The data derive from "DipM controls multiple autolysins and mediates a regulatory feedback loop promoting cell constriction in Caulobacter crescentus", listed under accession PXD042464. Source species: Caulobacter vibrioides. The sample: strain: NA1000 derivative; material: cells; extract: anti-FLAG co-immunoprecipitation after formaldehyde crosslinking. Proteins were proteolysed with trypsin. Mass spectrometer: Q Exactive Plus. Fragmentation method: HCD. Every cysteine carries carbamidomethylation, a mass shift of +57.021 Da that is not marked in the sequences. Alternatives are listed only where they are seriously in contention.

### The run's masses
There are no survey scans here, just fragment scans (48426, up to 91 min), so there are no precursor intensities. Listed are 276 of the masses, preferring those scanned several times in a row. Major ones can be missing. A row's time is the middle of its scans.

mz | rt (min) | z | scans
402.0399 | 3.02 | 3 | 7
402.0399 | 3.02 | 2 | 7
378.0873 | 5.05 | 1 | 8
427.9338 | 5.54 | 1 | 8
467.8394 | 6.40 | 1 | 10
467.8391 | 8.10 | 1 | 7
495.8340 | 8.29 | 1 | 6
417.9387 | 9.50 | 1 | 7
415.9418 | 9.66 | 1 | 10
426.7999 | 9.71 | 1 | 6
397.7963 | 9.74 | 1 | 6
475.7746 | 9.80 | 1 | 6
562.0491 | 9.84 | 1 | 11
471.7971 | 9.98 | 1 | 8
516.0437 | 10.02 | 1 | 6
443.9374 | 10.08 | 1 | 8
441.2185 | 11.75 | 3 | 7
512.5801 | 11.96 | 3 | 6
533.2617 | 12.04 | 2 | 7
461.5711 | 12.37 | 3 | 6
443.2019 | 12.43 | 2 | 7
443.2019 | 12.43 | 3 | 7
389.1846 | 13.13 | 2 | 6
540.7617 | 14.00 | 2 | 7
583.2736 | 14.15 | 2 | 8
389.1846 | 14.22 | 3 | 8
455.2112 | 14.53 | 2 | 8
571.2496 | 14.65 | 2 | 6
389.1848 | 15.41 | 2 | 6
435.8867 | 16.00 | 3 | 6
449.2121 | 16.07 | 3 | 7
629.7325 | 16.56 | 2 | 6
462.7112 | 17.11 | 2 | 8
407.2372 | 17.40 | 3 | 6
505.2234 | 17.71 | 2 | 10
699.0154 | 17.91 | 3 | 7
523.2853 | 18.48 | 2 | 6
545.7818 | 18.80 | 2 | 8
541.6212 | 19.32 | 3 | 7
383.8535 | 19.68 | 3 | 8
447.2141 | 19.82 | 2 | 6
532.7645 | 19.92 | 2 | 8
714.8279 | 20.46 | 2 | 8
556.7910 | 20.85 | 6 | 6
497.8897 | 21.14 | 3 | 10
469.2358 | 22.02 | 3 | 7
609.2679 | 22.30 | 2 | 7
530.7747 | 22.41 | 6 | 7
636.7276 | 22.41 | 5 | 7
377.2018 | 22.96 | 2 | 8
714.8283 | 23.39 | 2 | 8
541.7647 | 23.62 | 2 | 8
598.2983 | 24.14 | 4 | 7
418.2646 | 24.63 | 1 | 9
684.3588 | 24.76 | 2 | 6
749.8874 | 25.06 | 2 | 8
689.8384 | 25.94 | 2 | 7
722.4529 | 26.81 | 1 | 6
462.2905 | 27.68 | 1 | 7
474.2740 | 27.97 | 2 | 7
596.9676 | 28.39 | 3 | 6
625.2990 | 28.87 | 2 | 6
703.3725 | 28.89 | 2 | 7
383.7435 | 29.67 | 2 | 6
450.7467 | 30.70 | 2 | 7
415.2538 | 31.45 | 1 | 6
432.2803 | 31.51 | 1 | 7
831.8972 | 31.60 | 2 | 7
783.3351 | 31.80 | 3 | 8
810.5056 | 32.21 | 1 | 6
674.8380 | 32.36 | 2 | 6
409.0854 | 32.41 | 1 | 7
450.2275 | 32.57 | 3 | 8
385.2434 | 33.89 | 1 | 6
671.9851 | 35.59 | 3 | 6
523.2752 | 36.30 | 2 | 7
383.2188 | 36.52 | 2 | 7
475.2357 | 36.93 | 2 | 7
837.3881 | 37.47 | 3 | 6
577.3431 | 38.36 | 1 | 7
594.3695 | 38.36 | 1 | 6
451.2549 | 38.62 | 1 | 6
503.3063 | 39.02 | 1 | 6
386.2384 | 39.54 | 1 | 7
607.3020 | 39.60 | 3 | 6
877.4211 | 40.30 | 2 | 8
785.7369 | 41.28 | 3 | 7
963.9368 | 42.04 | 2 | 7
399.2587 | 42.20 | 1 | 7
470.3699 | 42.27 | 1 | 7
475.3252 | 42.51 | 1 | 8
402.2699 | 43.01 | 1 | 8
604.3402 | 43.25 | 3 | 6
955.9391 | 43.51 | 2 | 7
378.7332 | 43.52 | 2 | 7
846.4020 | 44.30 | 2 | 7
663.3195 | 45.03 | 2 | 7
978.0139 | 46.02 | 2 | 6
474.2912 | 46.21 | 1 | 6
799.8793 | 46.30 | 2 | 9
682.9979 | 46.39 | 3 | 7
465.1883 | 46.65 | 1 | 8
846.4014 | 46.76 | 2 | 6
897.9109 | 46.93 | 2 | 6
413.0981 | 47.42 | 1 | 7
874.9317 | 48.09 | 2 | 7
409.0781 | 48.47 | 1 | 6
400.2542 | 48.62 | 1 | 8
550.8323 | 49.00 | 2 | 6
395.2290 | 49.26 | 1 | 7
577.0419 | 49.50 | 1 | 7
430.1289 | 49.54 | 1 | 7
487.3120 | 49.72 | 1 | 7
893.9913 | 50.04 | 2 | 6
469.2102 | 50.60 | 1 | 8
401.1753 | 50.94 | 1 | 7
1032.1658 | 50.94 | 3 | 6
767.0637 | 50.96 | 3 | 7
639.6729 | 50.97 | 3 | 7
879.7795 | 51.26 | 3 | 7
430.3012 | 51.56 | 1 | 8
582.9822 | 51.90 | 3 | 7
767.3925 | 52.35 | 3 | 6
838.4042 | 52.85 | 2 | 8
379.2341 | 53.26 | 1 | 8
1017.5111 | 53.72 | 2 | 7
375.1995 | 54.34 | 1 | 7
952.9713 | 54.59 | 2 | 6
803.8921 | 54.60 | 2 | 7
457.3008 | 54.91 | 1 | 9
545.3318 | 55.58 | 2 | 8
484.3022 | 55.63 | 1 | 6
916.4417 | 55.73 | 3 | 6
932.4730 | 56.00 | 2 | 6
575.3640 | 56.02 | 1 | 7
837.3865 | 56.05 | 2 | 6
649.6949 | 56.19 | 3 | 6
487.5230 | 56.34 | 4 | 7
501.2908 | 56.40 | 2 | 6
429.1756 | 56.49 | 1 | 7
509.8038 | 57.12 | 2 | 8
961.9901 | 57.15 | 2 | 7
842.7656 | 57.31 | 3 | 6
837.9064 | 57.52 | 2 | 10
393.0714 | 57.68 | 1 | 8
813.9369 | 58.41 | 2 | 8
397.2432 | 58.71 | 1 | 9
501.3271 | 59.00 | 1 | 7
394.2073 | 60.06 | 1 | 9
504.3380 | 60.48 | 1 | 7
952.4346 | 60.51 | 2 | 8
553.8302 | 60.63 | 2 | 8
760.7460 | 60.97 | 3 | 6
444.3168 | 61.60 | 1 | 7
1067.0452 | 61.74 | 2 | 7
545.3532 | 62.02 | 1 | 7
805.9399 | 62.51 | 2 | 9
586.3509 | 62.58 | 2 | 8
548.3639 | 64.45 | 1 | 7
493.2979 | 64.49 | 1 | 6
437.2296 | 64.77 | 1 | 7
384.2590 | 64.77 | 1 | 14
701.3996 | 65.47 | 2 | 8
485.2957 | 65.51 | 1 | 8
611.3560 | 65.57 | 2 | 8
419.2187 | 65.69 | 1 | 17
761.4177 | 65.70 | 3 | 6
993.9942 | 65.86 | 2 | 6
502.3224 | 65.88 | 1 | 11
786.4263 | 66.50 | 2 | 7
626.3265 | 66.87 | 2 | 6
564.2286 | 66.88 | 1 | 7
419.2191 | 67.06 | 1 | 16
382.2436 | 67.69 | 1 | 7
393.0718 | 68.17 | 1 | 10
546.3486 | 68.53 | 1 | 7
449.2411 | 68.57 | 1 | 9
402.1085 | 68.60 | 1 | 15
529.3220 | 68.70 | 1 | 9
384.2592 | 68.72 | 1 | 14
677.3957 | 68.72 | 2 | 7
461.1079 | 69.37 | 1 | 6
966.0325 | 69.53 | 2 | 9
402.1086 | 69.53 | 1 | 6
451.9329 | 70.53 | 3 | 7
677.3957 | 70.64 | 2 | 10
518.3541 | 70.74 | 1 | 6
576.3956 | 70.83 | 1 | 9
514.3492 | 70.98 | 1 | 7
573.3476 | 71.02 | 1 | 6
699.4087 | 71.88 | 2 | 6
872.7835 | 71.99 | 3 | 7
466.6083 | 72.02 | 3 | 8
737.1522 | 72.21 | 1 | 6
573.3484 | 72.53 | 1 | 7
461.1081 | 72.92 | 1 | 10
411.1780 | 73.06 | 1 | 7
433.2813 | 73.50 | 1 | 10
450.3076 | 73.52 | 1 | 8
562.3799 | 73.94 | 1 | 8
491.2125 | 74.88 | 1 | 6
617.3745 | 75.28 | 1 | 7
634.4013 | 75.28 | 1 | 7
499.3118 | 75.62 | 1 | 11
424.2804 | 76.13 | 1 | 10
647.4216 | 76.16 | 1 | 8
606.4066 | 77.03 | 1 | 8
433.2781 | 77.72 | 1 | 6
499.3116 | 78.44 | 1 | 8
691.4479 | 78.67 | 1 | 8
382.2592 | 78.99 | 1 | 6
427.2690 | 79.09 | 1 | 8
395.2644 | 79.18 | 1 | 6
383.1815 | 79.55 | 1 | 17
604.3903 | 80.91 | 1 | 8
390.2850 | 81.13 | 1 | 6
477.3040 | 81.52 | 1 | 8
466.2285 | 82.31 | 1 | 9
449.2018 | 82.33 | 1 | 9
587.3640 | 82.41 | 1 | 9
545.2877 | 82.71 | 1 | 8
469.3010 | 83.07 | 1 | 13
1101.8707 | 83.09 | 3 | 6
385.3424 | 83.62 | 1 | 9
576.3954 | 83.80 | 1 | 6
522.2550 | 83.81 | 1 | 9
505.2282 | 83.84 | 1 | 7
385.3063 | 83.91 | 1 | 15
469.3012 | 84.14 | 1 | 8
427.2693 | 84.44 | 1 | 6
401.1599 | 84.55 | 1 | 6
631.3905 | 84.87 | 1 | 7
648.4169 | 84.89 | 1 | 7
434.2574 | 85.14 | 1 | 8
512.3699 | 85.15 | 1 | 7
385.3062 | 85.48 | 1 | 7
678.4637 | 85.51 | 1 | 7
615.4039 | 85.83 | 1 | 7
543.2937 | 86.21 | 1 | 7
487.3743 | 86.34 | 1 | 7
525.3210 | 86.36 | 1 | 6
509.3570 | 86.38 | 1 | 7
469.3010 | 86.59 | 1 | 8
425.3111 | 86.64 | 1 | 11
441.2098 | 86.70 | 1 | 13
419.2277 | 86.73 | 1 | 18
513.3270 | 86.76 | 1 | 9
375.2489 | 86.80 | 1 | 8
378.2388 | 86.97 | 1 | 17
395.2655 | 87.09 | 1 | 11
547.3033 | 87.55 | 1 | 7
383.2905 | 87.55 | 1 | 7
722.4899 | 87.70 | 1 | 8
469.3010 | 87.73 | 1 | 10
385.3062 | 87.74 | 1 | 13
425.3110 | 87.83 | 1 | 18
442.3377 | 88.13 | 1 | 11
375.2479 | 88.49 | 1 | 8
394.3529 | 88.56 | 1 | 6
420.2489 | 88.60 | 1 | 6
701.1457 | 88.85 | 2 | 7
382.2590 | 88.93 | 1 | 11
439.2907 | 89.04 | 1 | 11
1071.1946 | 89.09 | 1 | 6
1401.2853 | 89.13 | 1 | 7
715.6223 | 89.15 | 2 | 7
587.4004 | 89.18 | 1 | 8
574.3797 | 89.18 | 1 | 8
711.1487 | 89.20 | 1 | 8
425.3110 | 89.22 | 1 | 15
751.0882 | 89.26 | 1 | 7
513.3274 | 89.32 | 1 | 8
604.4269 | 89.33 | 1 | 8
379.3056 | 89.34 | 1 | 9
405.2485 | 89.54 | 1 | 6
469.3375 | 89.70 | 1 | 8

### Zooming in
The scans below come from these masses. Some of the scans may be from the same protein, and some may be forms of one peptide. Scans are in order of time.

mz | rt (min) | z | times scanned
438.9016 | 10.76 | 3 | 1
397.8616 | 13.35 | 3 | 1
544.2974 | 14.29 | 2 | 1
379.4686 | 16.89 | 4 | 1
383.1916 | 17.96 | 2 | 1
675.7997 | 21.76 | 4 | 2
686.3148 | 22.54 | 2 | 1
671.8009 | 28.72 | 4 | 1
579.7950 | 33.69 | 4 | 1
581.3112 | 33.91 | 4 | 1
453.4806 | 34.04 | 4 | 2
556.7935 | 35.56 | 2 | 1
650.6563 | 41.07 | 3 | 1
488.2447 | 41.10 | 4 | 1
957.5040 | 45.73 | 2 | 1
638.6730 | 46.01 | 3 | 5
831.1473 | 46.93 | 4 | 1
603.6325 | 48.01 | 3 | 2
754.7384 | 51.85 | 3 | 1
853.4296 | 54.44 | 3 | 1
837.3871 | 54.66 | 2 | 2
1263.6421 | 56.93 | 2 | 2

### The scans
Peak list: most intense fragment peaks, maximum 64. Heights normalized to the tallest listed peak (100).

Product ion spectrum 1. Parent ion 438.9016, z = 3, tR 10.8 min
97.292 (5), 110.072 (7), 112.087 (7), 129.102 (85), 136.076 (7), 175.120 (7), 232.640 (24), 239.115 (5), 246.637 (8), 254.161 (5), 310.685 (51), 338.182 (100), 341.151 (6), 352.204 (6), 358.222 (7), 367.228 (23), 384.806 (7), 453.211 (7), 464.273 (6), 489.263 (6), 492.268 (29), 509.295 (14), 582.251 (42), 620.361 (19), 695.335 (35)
Labelled peaks:
y1 175.120
y2 338.182
y3 453.211
y4 582.251
y5 695.335
b2 254.161
b4 492.268
b4(2+) 246.637
b5 620.361
b5(2+) 310.685
b6(2+) 367.228
b8(2+) 489.263
b6-H2O(2+) 358.222
a4 464.273
internal TH 239.115
imm(H) 110.072
imm(R-NH3) 112.087
imm(Y) 136.076
Call: PRTHKIEDYR
Probability: 0.99
From: Elongation factor G (fusA, B8H414)

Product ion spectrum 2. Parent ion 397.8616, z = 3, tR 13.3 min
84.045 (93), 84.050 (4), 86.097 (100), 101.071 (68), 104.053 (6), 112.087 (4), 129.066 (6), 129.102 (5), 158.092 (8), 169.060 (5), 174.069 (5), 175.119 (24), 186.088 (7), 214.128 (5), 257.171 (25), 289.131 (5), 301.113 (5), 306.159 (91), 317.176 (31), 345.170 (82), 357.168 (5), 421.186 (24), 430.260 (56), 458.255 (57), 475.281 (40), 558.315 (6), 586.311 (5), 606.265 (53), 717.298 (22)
Labelled peaks:
y1 175.119
y2 306.159
y3 421.186
y5 606.265
b2 214.128
b3 345.170
b4 458.255
b5 586.311
y1-NH3 158.092
y2-NH3 289.131
y6-NH3 717.298
a3 317.176
a4 430.260
a5 558.315
internal QG 186.088
internal GQD 301.113
imm(Q-NH3) 84.045
imm(L/I) 86.097
imm(Q) 101.071
imm(M) 104.053
imm(R-NH3) 112.087
Call: RGMIQGQDMR
Probability: 0.99
From: Elongation factor G (fusA, B8H414)

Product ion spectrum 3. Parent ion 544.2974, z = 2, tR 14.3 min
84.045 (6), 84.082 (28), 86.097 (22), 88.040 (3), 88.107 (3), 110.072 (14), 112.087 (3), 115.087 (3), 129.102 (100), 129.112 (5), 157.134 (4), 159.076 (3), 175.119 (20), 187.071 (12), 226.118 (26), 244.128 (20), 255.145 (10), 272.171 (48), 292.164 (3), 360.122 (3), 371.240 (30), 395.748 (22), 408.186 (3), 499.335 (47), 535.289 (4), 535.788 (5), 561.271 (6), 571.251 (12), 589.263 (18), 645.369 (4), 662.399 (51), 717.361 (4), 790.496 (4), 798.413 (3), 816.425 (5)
Labelled peaks:
y1 175.119
y2 272.171
y3 371.240
y4 499.335
y5 662.399
y6 790.496
y6(2+) 395.748
b5 589.263
b6 717.361
b7 816.425
y2-NH3 255.145
y5-NH3 645.369
b4-H2O 408.186
b5-H2O 571.251
b7-H2O 798.413
a1 84.045
a5 561.271
parent-H2O(2+) 535.289
parent-NH3(2+) 535.788
internal AD-CO 159.076
internal AD 187.071
internal DK 244.128
internal KY 292.164
imm(K-NH3) 84.082
imm(D) 88.040
imm(R-NH3) 112.087
imm(R) 129.112
Call: (-17.03)-QADKYKVPR
Probability: 0.99
From: Elongation factor G (fusA, B8H414)

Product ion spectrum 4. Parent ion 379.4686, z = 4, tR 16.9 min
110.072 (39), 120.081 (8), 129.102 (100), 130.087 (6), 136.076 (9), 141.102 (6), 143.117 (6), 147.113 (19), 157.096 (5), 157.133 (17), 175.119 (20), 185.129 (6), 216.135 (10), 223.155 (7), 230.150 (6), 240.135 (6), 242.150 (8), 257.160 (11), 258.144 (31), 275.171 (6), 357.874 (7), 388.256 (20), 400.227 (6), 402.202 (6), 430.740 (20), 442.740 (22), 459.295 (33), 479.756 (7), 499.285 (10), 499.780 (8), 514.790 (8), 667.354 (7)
Labelled peaks:
y1 147.113
y2 275.171
y3 388.256
y4 459.295
y4(2+) 230.150
b2 216.135
b4 402.202
y1-H2O 129.102
y1-NH3 130.087
y2-H2O 257.160
y2-NH3 258.144
internal QEKL 499.285
Call: SKADQEKLGVALQK
Probability: 0.90
From: Elongation factor G (fusA, B8H414)

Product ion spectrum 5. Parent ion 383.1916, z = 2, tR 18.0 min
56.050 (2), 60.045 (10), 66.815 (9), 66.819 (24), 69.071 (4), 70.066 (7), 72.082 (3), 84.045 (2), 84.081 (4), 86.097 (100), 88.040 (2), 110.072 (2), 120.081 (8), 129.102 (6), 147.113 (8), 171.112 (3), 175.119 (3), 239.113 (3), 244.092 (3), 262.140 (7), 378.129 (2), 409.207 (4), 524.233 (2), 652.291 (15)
Labelled peaks:
y1 147.113
y2 262.140
y3 409.207
y4 524.233
y6 652.291
b2 171.112
y1-H2O 129.102
internal GAD 244.092
internal DFD 378.129
imm(K-NH3) 84.081
imm(L/I) 86.097
imm(D) 88.040
imm(F) 120.081
Call: IGADFDK
Probability: 0.99
From: Elongation factor G (fusA, B8H414)

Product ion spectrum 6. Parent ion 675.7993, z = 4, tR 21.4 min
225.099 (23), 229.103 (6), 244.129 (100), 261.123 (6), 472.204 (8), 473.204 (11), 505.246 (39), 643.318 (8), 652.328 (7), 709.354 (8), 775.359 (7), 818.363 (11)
Labelled peaks:
y6 818.363
b2 225.099
b13(2+) 652.328
b15(2+) 775.359
b13-H2O(2+) 643.318
internal AAT 244.129
Call: SHKIGEVHDGAATMDWM(+15.99)EQEQER
Probability: 0.45
Competing matches: SHKIGEVHDGAATM(+15.99)DWMEQEQER (0.10)
These differ only in where the modification sits.
From: Elongation factor G (fusA, B8H414), if the peptide is right

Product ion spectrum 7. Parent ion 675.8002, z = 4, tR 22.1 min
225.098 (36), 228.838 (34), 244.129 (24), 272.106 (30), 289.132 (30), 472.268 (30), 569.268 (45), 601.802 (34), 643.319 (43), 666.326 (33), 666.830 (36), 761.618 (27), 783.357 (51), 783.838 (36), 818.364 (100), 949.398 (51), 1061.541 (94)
Labelled peaks:
y6 818.364
y7 949.398
b2 225.098
b12(2+) 601.802
b15(2+) 783.357
b13-H2O(2+) 643.319
internal AAT 244.129
Call: SHKIGEVHDGAATM(+15.99)DWMEQEQER
Probability: 0.60
From: Elongation factor G (fusA, B8H414), if the peptide is right

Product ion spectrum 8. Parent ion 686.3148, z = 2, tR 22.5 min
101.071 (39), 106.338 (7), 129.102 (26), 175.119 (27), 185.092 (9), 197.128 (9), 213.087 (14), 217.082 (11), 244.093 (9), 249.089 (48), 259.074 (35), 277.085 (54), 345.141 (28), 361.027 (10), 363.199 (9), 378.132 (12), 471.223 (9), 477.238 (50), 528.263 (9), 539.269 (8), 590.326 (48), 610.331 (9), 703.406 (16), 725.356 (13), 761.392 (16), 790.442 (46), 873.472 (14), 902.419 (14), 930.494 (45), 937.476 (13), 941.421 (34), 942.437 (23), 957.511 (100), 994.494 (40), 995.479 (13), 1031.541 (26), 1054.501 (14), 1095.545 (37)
Labelled peaks:
y1 175.119
y3 363.199
y4 477.238
y5 590.326
y6 703.406
y7 790.442
y8 937.476
y9 994.494
y10 1095.545
b2 277.085
b3 378.132
y8-CH4SO 873.472
y9-CH4SO 930.494
y10-CH4SO 1031.541
y10-H2O(2+) 539.269
b2-CH4SO 213.087
b2-H2O 259.074
a2 249.089
Call: M(+15.99)ETGM(+15.99)SLLNSTR
Probability: 0.99
From: Elongation factor G (fusA, B8H414)

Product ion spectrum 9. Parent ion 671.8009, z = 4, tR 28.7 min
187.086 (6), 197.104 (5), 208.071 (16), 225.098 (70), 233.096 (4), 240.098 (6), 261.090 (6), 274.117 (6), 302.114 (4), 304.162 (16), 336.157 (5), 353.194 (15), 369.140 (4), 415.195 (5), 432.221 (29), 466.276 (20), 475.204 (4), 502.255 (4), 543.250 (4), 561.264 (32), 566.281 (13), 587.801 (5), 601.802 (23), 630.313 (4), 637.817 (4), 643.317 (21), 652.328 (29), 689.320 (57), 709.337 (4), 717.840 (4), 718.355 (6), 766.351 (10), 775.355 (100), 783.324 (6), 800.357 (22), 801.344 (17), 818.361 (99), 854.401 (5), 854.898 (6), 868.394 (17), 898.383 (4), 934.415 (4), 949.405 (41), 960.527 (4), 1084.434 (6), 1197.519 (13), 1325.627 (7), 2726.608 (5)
Labelled peaks:
y2 304.162
y3 432.221
y4 561.264
y5 689.320
y6 818.361
y7 949.405
y7(2+) 475.204
b2 225.098
b3 353.194
b4 466.276
b9(2+) 502.255
b11(2+) 566.281
b12(2+) 601.802
b13(2+) 652.328
b14(2+) 717.840
b15(2+) 775.355
b16(2+) 868.394
y3-NH3 415.195
y4-H2O 543.250
y5-H2O(2+) 336.157
y6-H2O 800.357
y6-NH3 801.344
b13-H2O(2+) 643.317
b14-NH3(2+) 709.337
b15-H2O(2+) 766.351
a2 197.104
internal TM 233.096
internal ME 261.090
internal DW-CO 274.117
internal DW 302.114
Call: SHKIGEVHDGAATMDWMEQEQER
Probability: 0.99
From: Elongation factor G (fusA, B8H414)

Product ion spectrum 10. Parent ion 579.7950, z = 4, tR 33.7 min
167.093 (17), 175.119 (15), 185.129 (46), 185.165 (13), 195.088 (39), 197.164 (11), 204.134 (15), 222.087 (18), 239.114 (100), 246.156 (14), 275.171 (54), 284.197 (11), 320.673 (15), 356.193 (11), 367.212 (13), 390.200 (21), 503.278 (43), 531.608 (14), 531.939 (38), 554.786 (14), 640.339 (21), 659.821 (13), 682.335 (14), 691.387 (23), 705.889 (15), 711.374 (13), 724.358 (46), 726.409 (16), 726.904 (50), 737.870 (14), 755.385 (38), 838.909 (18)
Labelled peaks:
y2 204.134
y3 275.171
y4 390.200
y5 503.278
y6 640.339
y6(2+) 320.673
y7 711.374
y7(2+) 356.193
y14(3+) 531.608
b2 239.114
b3 367.212
b6 724.358
b12(2+) 737.870
b14(2+) 838.909
Call: THKIEDYRNFGIMAHIDAGK
Probability: 0.99
From: Elongation factor G (fusA, B8H414)

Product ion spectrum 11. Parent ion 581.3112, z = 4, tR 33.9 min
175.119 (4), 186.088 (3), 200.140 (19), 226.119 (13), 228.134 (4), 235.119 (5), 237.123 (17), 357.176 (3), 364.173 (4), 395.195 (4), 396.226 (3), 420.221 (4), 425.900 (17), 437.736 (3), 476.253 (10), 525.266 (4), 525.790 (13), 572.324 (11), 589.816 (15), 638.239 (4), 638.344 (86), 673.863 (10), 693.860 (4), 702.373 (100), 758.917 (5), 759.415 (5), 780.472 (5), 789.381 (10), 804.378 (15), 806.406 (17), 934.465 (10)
Labelled peaks:
y1 175.119
y8(2+) 476.253
y9(2+) 525.790
y10(2+) 589.816
y11(2+) 638.344
y11(3+) 425.900
y12(2+) 673.863
y13(2+) 702.373
y14(2+) 758.917
b7 806.406
y8-NH3 934.465
y13-NH3(2+) 693.860
b7-NH3 789.381
b7-NH3(2+) 395.195
a2 237.123
internal AN 186.088
internal NI-CO 200.140
internal PQ 226.119
internal NI 228.134
internal APQV 396.226
y14(2+) M+1 759.415
Call: TYKVEANIGAPQVAYRESLGR
Probability: 0.90
From: Elongation factor G (fusA, B8H414)

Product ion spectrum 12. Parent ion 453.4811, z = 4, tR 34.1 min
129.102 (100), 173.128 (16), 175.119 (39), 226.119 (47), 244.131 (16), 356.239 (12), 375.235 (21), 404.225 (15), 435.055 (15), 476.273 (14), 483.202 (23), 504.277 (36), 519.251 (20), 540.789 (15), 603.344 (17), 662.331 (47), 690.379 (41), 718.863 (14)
Labelled peaks:
y1 175.119
y3 375.235
y4 504.277
y5 603.344
y6 690.379
y9(2+) 540.789
y12(2+) 662.331
y4-NH3(2+) 244.131
Call: MDKIGADFDKSVESIR
Probability: 0.99
From: Elongation factor G (fusA, B8H414)

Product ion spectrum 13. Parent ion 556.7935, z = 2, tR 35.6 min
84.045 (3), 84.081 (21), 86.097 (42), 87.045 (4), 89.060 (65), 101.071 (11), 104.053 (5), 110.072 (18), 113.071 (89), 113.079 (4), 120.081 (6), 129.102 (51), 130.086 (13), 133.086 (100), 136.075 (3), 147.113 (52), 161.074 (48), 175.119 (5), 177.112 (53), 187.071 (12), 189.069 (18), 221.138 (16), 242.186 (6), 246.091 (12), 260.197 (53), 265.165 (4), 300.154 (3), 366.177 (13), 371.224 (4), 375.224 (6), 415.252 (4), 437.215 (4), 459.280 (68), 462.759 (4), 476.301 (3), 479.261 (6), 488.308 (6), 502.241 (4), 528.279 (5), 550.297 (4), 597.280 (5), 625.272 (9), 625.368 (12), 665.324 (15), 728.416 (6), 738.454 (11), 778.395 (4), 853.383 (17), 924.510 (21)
Labelled peaks:
y1 147.113
y2 260.197
y3 375.224
y4 488.308
y5 625.368
y6 738.454
y8 924.510
y8(2+) 462.759
y9(2+) 528.279
b2 189.069
b3 246.091
b6 625.272
b8 853.383
y1-H2O 129.102
y1-NH3 130.086
y2-H2O 242.186
a2 161.074
a6 597.280
internal GEL 300.154
internal HLD 366.177
internal GELH 437.215
internal LHLD 479.261
imm(E-H2O) 84.045
imm(K-NH3) 84.081
imm(L/I) 86.097
imm(M) 104.053
imm(H) 110.072
Call: GMGELHLDIK
Probability: 0.99
From: Elongation factor G (fusA, B8H414)

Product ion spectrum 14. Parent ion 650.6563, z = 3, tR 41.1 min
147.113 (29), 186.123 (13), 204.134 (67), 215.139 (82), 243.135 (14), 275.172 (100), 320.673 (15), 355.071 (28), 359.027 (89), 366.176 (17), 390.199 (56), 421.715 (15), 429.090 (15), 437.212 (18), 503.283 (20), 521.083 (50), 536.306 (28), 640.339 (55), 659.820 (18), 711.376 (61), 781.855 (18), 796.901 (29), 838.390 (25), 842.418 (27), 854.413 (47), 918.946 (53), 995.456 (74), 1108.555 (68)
Relative to scan 10, this peptide measures about 366.20 Da lighter. Shared peaks include scan 10's y2, y3, y4, y5, y6, y6(2+) and y7.
Labelled peaks:
y1 147.113
y2 204.134
y3 275.172
y4 390.199
y5 503.283
y6 640.339
y6(2+) 320.673
y7 711.376
y8 842.418
y8(2+) 421.715
y14(2+) 796.901
y15(2+) 854.413
y16(2+) 918.946
b2 243.135
b8 995.456
b9 1108.555
b14(2+) 838.390
y2-H2O 186.123
a2 215.139
internal HID 366.176
internal AHID 437.212
Call: IEDYRNFGIMAHIDAGK
Probability: 0.99
From: Elongation factor G (fusA, B8H414)

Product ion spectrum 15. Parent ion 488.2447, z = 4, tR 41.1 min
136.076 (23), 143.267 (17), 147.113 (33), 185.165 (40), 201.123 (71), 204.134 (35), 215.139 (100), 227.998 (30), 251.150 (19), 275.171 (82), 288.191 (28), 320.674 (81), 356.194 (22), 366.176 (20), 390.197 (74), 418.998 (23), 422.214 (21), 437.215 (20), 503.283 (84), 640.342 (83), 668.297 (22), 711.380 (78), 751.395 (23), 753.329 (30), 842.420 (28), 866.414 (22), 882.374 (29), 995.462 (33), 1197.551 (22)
Same neutral mass as scan 14, in a different charge state and at about the same time. Shared peaks include that scan's y2, y3, y4, y5, y6, y6(2+), y7 and y8.
Labelled peaks:
y1 147.113
y2 204.134
y3 275.171
y4 390.197
y5 503.283
y6 640.342
y6(2+) 320.674
y7 711.380
y7(2+) 356.194
y8 842.420
b8 995.462
a2 215.139
internal HI 251.150
internal HID 366.176
internal AHID 437.215
imm(Y) 136.076
Call: IEDYRNFGIMAHIDAGK
Probability: 0.99
From: Elongation factor G (fusA, B8H414)

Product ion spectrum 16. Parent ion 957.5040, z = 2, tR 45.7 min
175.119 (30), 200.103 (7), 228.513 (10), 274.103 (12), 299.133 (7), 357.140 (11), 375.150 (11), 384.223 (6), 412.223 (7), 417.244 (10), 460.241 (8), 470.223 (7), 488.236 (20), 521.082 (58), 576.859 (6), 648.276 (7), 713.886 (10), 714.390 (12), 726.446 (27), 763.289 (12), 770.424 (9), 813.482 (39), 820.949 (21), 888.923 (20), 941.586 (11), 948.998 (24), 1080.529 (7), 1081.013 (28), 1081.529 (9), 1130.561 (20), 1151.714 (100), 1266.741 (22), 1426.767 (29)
Labelled peaks:
y1 175.119
y3 417.244
y6 726.446
y7 813.482
y8 941.586
y10 1151.714
y11 1266.741
y12 1426.767
y12(2+) 713.886
y13(2+) 770.424
y14(2+) 820.949
b3 274.103
b4 375.150
b5 488.236
b7 763.289
b4-H2O 357.140
b5-H2O 470.223
a5 460.241
parent-NH3(2+) 948.998
y12(2+) M+1 714.390
Call: TGDTLCDPLKSPVILER
Probability: 0.99
From: Elongation factor G (fusA, B8H414)

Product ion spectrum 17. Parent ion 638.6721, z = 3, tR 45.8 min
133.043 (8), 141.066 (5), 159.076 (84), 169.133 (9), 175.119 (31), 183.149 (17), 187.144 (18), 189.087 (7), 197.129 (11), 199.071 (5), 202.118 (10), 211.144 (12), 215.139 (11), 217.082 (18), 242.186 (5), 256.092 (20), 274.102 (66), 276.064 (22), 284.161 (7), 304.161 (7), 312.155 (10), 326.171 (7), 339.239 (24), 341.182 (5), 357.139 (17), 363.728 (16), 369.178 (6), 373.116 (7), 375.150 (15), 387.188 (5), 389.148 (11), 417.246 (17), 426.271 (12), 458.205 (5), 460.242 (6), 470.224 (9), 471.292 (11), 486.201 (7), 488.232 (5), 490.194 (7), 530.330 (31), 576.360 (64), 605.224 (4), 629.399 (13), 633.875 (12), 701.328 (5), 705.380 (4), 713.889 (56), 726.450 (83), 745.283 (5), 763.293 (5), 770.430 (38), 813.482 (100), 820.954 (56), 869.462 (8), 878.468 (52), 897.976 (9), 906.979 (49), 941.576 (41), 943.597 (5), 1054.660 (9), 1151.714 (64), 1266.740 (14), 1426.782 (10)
Same neutral mass as scan 16, at another charge and at about the same time. Shared peaks include that scan's y7, y8, y10, y11, y12, y12(2+), y13(2+) and y14(2+).
Labelled peaks:
y1 175.119
y2 304.161
y3 417.246
y4 530.330
y5 629.399
y6 726.450
y6(2+) 363.728
y7 813.482
y8 941.576
y8(2+) 471.292
y9 1054.660
y10 1151.714
y10(2+) 576.360
y11 1266.740
y11(2+) 633.875
y12 1426.782
y12(2+) 713.889
y13(2+) 770.430
y14(2+) 820.954
y15(2+) 878.468
y16(2+) 906.979
b2 159.076
b3 274.102
b4 375.150
b5 488.232
b7 763.293
y12-NH3(2+) 705.380
y15-H2O(2+) 869.462
y16-H2O(2+) 897.976
b2-H2O 141.066
b3-H2O 256.092
b4-H2O 357.139
b5-H2O 470.224
b7-H2O 745.283
a5 460.242
internal PV-CO 169.133
internal PL-CO 183.149
internal TL-CO 187.144
internal DT-CO 189.087
internal PV 197.129
internal DT-H2O 199.071
internal PL 211.144
internal TL 215.139
internal DT 217.082
internal LK 242.186
internal CD 276.064
internal SPV 284.161
internal DPL 326.171
internal PLK 339.239
internal CDP 373.116
internal GDTL 387.188
internal LCD 389.148
internal PLKS 426.271
internal LCDP 486.201
internal DTLC 490.194
imm(C(cam)) 133.043
Call: TGDTLCDPLKSPVILER
Probability: 0.99
From: Elongation factor G (fusA, B8H414)

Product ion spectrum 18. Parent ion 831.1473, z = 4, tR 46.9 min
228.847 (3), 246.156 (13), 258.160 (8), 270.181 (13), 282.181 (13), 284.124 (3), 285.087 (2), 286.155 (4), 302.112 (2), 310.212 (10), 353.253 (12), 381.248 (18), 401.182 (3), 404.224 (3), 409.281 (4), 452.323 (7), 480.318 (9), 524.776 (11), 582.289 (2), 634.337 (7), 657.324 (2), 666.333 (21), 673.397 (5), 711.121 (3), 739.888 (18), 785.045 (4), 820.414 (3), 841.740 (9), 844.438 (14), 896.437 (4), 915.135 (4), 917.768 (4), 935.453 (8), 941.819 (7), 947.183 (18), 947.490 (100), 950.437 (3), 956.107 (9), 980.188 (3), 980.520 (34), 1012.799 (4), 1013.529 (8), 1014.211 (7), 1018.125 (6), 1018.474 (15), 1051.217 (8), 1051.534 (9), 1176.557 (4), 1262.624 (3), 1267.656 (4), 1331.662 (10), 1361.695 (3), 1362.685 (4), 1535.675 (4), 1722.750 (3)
Labelled peaks:
y2 246.156
y6 673.397
y8 935.453
y9(2+) 524.776
y10(2+) 582.289
y12 1331.662
y12(2+) 666.333
y21(2+) 1176.557
y25(3+) 917.768
y26(3+) 956.107
y27(3+) 1018.125
b3 270.181
y12-CH4SO 1267.656
y12-CH4SO(2+) 634.337
y12-H2O(2+) 657.324
internal PAD 284.124
internal VWD 401.182
Call: AVVWDNDGLGASYRDEEIPADLM(+15.99)DKAVEAR
Probability: 0.90
From: Elongation factor G (fusA, B8H414)
Apparently also in the isolation window: APLVVPPDYALRPPAPGEPRPQELQPESAAR [z=4] - b3 282.181, b4 381.248, y4 404.224, b5 480.318

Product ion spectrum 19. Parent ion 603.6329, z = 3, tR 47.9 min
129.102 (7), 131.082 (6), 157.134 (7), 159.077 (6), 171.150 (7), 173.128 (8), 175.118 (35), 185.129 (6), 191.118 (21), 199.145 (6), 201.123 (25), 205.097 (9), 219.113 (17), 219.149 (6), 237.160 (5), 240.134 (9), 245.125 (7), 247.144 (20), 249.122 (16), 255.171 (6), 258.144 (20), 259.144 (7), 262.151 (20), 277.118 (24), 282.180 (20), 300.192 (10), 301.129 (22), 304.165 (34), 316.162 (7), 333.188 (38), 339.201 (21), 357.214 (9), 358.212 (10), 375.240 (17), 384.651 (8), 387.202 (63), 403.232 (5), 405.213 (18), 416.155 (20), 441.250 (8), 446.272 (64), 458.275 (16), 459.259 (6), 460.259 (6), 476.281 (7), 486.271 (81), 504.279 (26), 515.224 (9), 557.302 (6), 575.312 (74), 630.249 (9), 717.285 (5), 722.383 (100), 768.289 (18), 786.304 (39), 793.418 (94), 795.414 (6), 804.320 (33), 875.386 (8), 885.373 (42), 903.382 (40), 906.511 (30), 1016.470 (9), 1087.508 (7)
Labelled peaks:
y1 175.118
y2 262.151
y3 333.188
y4 446.272
y5 575.312
y6 722.383
y7 793.418
y8 906.511
b2 301.129
b3 416.155
b4 515.224
b5 630.249
b6 717.285
b7 804.320
b8 903.382
b9 1016.470
b10 1087.508
y2-NH3 245.125
y3-NH3 316.162
y5-H2O 557.302
b7-H2O 786.304
b8-H2O 885.373
a8 875.386
internal AS-CO 131.082
internal LA-CO 157.134
internal AS 159.077
internal LA 185.129
internal AF-CO 191.118
internal AF 219.113
internal FE-CO 249.122
internal FE 277.118
internal SVL-H2O 282.180
internal SVL 300.192
Call: YHDVDSSVLAFEIASR
Probability: 0.99
From: Elongation factor G (fusA, B8H414)

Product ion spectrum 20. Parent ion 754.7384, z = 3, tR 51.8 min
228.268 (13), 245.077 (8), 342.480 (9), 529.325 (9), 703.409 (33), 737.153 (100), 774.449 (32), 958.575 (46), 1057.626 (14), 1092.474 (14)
Labelled peaks:
y6 703.409
y7 774.449
y9 958.575
y10 1057.626
y10(2+) 529.325
b2 245.077
b10 1092.474
Call: EDIKEAYAGDIVALAGLKETR
Probability: 0.90
From: Elongation factor G (fusA, B8H414)

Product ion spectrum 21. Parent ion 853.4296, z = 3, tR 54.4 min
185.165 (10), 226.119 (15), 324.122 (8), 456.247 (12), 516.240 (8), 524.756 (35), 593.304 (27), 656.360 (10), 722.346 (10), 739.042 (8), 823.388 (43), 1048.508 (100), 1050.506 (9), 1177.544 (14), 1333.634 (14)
Labelled peaks:
y4 593.304
y5 722.346
y6 823.388
y8 1048.508
y8(2+) 524.756
y9 1177.544
y11 1333.634
b5 456.247
b7 656.360
y8-NH3(2+) 516.240
a2 185.165
internal PQ 226.119
Call: VLDGAVTVLDGNAGVEPQTETVW(+31.99)R
Probability: 0.35
From: Elongation factor G (fusA, B8H414), if the peptide is right

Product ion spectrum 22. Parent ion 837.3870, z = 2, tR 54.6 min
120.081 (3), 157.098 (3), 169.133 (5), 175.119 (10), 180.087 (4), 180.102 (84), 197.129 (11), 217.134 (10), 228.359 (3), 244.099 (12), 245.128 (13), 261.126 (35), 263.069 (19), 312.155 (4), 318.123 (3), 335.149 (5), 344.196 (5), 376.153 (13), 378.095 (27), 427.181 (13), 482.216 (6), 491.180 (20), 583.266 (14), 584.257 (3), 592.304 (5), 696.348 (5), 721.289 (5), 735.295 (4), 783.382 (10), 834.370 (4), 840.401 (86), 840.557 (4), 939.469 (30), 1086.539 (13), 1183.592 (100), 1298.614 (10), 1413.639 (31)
Labelled peaks:
y1 175.119
y2 335.149
y3 482.216
y4 583.266
y5 696.348
y6 783.382
y7 840.401
y8 939.469
y9 1086.539
y10 1183.592
y10(2+) 592.304
y11 1298.614
y12 1413.639
b2 261.126
b3 376.153
b4 491.180
b6 735.295
b7 834.370
y2-NH3 318.123
b2-CH4SO 197.129
b3-CH4SO 312.155
b4-CH4SO 427.181
internal VG 157.098
internal PF-CO 217.134
internal PF 245.128
internal M(+15.99)D 263.069
internal PFV 344.196
internal M(+15.99)DD 378.095
imm(F) 120.081
Call: IM(+15.99)DDPFVGSLTFCR
Probability: 0.99
From: Elongation factor G (fusA, B8H414)

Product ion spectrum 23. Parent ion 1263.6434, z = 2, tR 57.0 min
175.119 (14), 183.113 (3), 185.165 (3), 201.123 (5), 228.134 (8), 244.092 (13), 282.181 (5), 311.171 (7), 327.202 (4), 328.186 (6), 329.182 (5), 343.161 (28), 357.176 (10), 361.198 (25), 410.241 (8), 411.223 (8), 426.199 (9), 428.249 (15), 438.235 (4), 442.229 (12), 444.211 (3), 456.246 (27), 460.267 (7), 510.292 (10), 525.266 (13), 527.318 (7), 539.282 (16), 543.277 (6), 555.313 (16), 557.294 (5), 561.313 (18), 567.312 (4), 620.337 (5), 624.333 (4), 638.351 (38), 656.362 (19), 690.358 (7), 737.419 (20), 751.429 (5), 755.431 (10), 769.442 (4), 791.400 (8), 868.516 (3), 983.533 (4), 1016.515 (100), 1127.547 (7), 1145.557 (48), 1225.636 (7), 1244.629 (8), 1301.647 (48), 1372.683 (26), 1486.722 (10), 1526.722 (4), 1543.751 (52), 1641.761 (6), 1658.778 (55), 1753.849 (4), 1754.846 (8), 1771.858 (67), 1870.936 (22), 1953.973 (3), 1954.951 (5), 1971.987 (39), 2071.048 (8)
Labelled peaks:
y1 175.119
y2 361.198
y3 460.267
y4 561.313
y5 690.358
y6 791.400
y8 1016.515
y9 1145.557
y10 1244.629
y11 1301.647
y12 1372.683
y13 1486.722
y14 1543.751
y15 1658.778
y16 1771.858
y17 1870.936
y18 1971.987
y19 2071.048
b3 328.186
b5 456.246
b6 555.313
b7 656.362
b8 755.431
b9 868.516
b10 983.533
b13 1225.636
y9-H2O 1127.547
y14-NH3 1526.722
y15-NH3 1641.761
y16-H2O 1753.849
y16-NH3 1754.846
y18-H2O 1953.973
y18-NH3 1954.951
b5-H2O 438.235
b7-H2O 638.351
b8-H2O 737.419
a2 185.165
a5 428.249
a6 527.318
internal VT-H2O 183.113
internal VT 201.123
internal GAV 228.134
internal DGA 244.092
internal GAVT 329.182
internal DGAV 343.161
internal LDGA 357.176
Call: VLDGAVTVLDGNAGVEPQTETVWR
Probability: 0.99
From: Elongation factor G (fusA, B8H414)

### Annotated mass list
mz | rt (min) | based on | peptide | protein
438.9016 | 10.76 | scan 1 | PRTHKIEDYR | fusA
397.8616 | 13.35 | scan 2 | RGMIQGQDMR | fusA
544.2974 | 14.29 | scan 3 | (-17.03)-QADKYKVPR | fusA
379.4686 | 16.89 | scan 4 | SKADQEKLGVALQK | fusA
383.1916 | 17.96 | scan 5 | IGADFDK | fusA
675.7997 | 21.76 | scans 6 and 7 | SHKIGEVHDGAATM(+15.99)DWMEQEQER (uncertain) | fusA, if the peptide is right
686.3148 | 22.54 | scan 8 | M(+15.99)ETGM(+15.99)SLLNSTR | fusA
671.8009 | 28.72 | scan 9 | SHKIGEVHDGAATMDWMEQEQER | fusA
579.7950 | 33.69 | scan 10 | THKIEDYRNFGIMAHIDAGK | fusA
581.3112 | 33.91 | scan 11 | TYKVEANIGAPQVAYRESLGR | fusA
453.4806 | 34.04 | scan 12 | MDKIGADFDKSVESIR | fusA
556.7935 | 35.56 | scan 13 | GMGELHLDIK | fusA
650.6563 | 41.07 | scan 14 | IEDYRNFGIMAHIDAGK | fusA
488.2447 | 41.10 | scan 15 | IEDYRNFGIMAHIDAGK | fusA
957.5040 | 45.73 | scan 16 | TGDTLCDPLKSPVILER | fusA
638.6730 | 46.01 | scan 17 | TGDTLCDPLKSPVILER | fusA
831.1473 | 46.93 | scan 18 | AVVWDNDGLGASYRDEEIPADLM(+15.99)DKAVEAR | fusA
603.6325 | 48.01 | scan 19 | YHDVDSSVLAFEIASR | fusA
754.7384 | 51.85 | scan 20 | EDIKEAYAGDIVALAGLKETR | fusA
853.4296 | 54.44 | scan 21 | VLDGAVTVLDGNAGVEPQTETVW(+31.99)R (only a guess) | fusA, if the peptide is right
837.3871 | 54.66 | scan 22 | IM(+15.99)DDPFVGSLTFCR | fusA
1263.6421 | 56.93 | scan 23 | VLDGAVTVLDGNAGVEPQTETVWR | fusA

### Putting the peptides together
- Scans 1, 2, 3, 4, 5, 8, 9, 10, 11, 12, 13, 14, 15, 16, 17, 18, 19, 20, 22 and 23: 18 peptides of Elongation factor G (fusA, B8H414). These scans cover residues 2-23, 37-59, 98-130, 137-152, 183-212, 316-329, 335-346, 364-401, 417-430, 453-462, 469-489, 572-587 and 628-637 of its 692 residues. Scans 6, 7 and 21 may belong here too.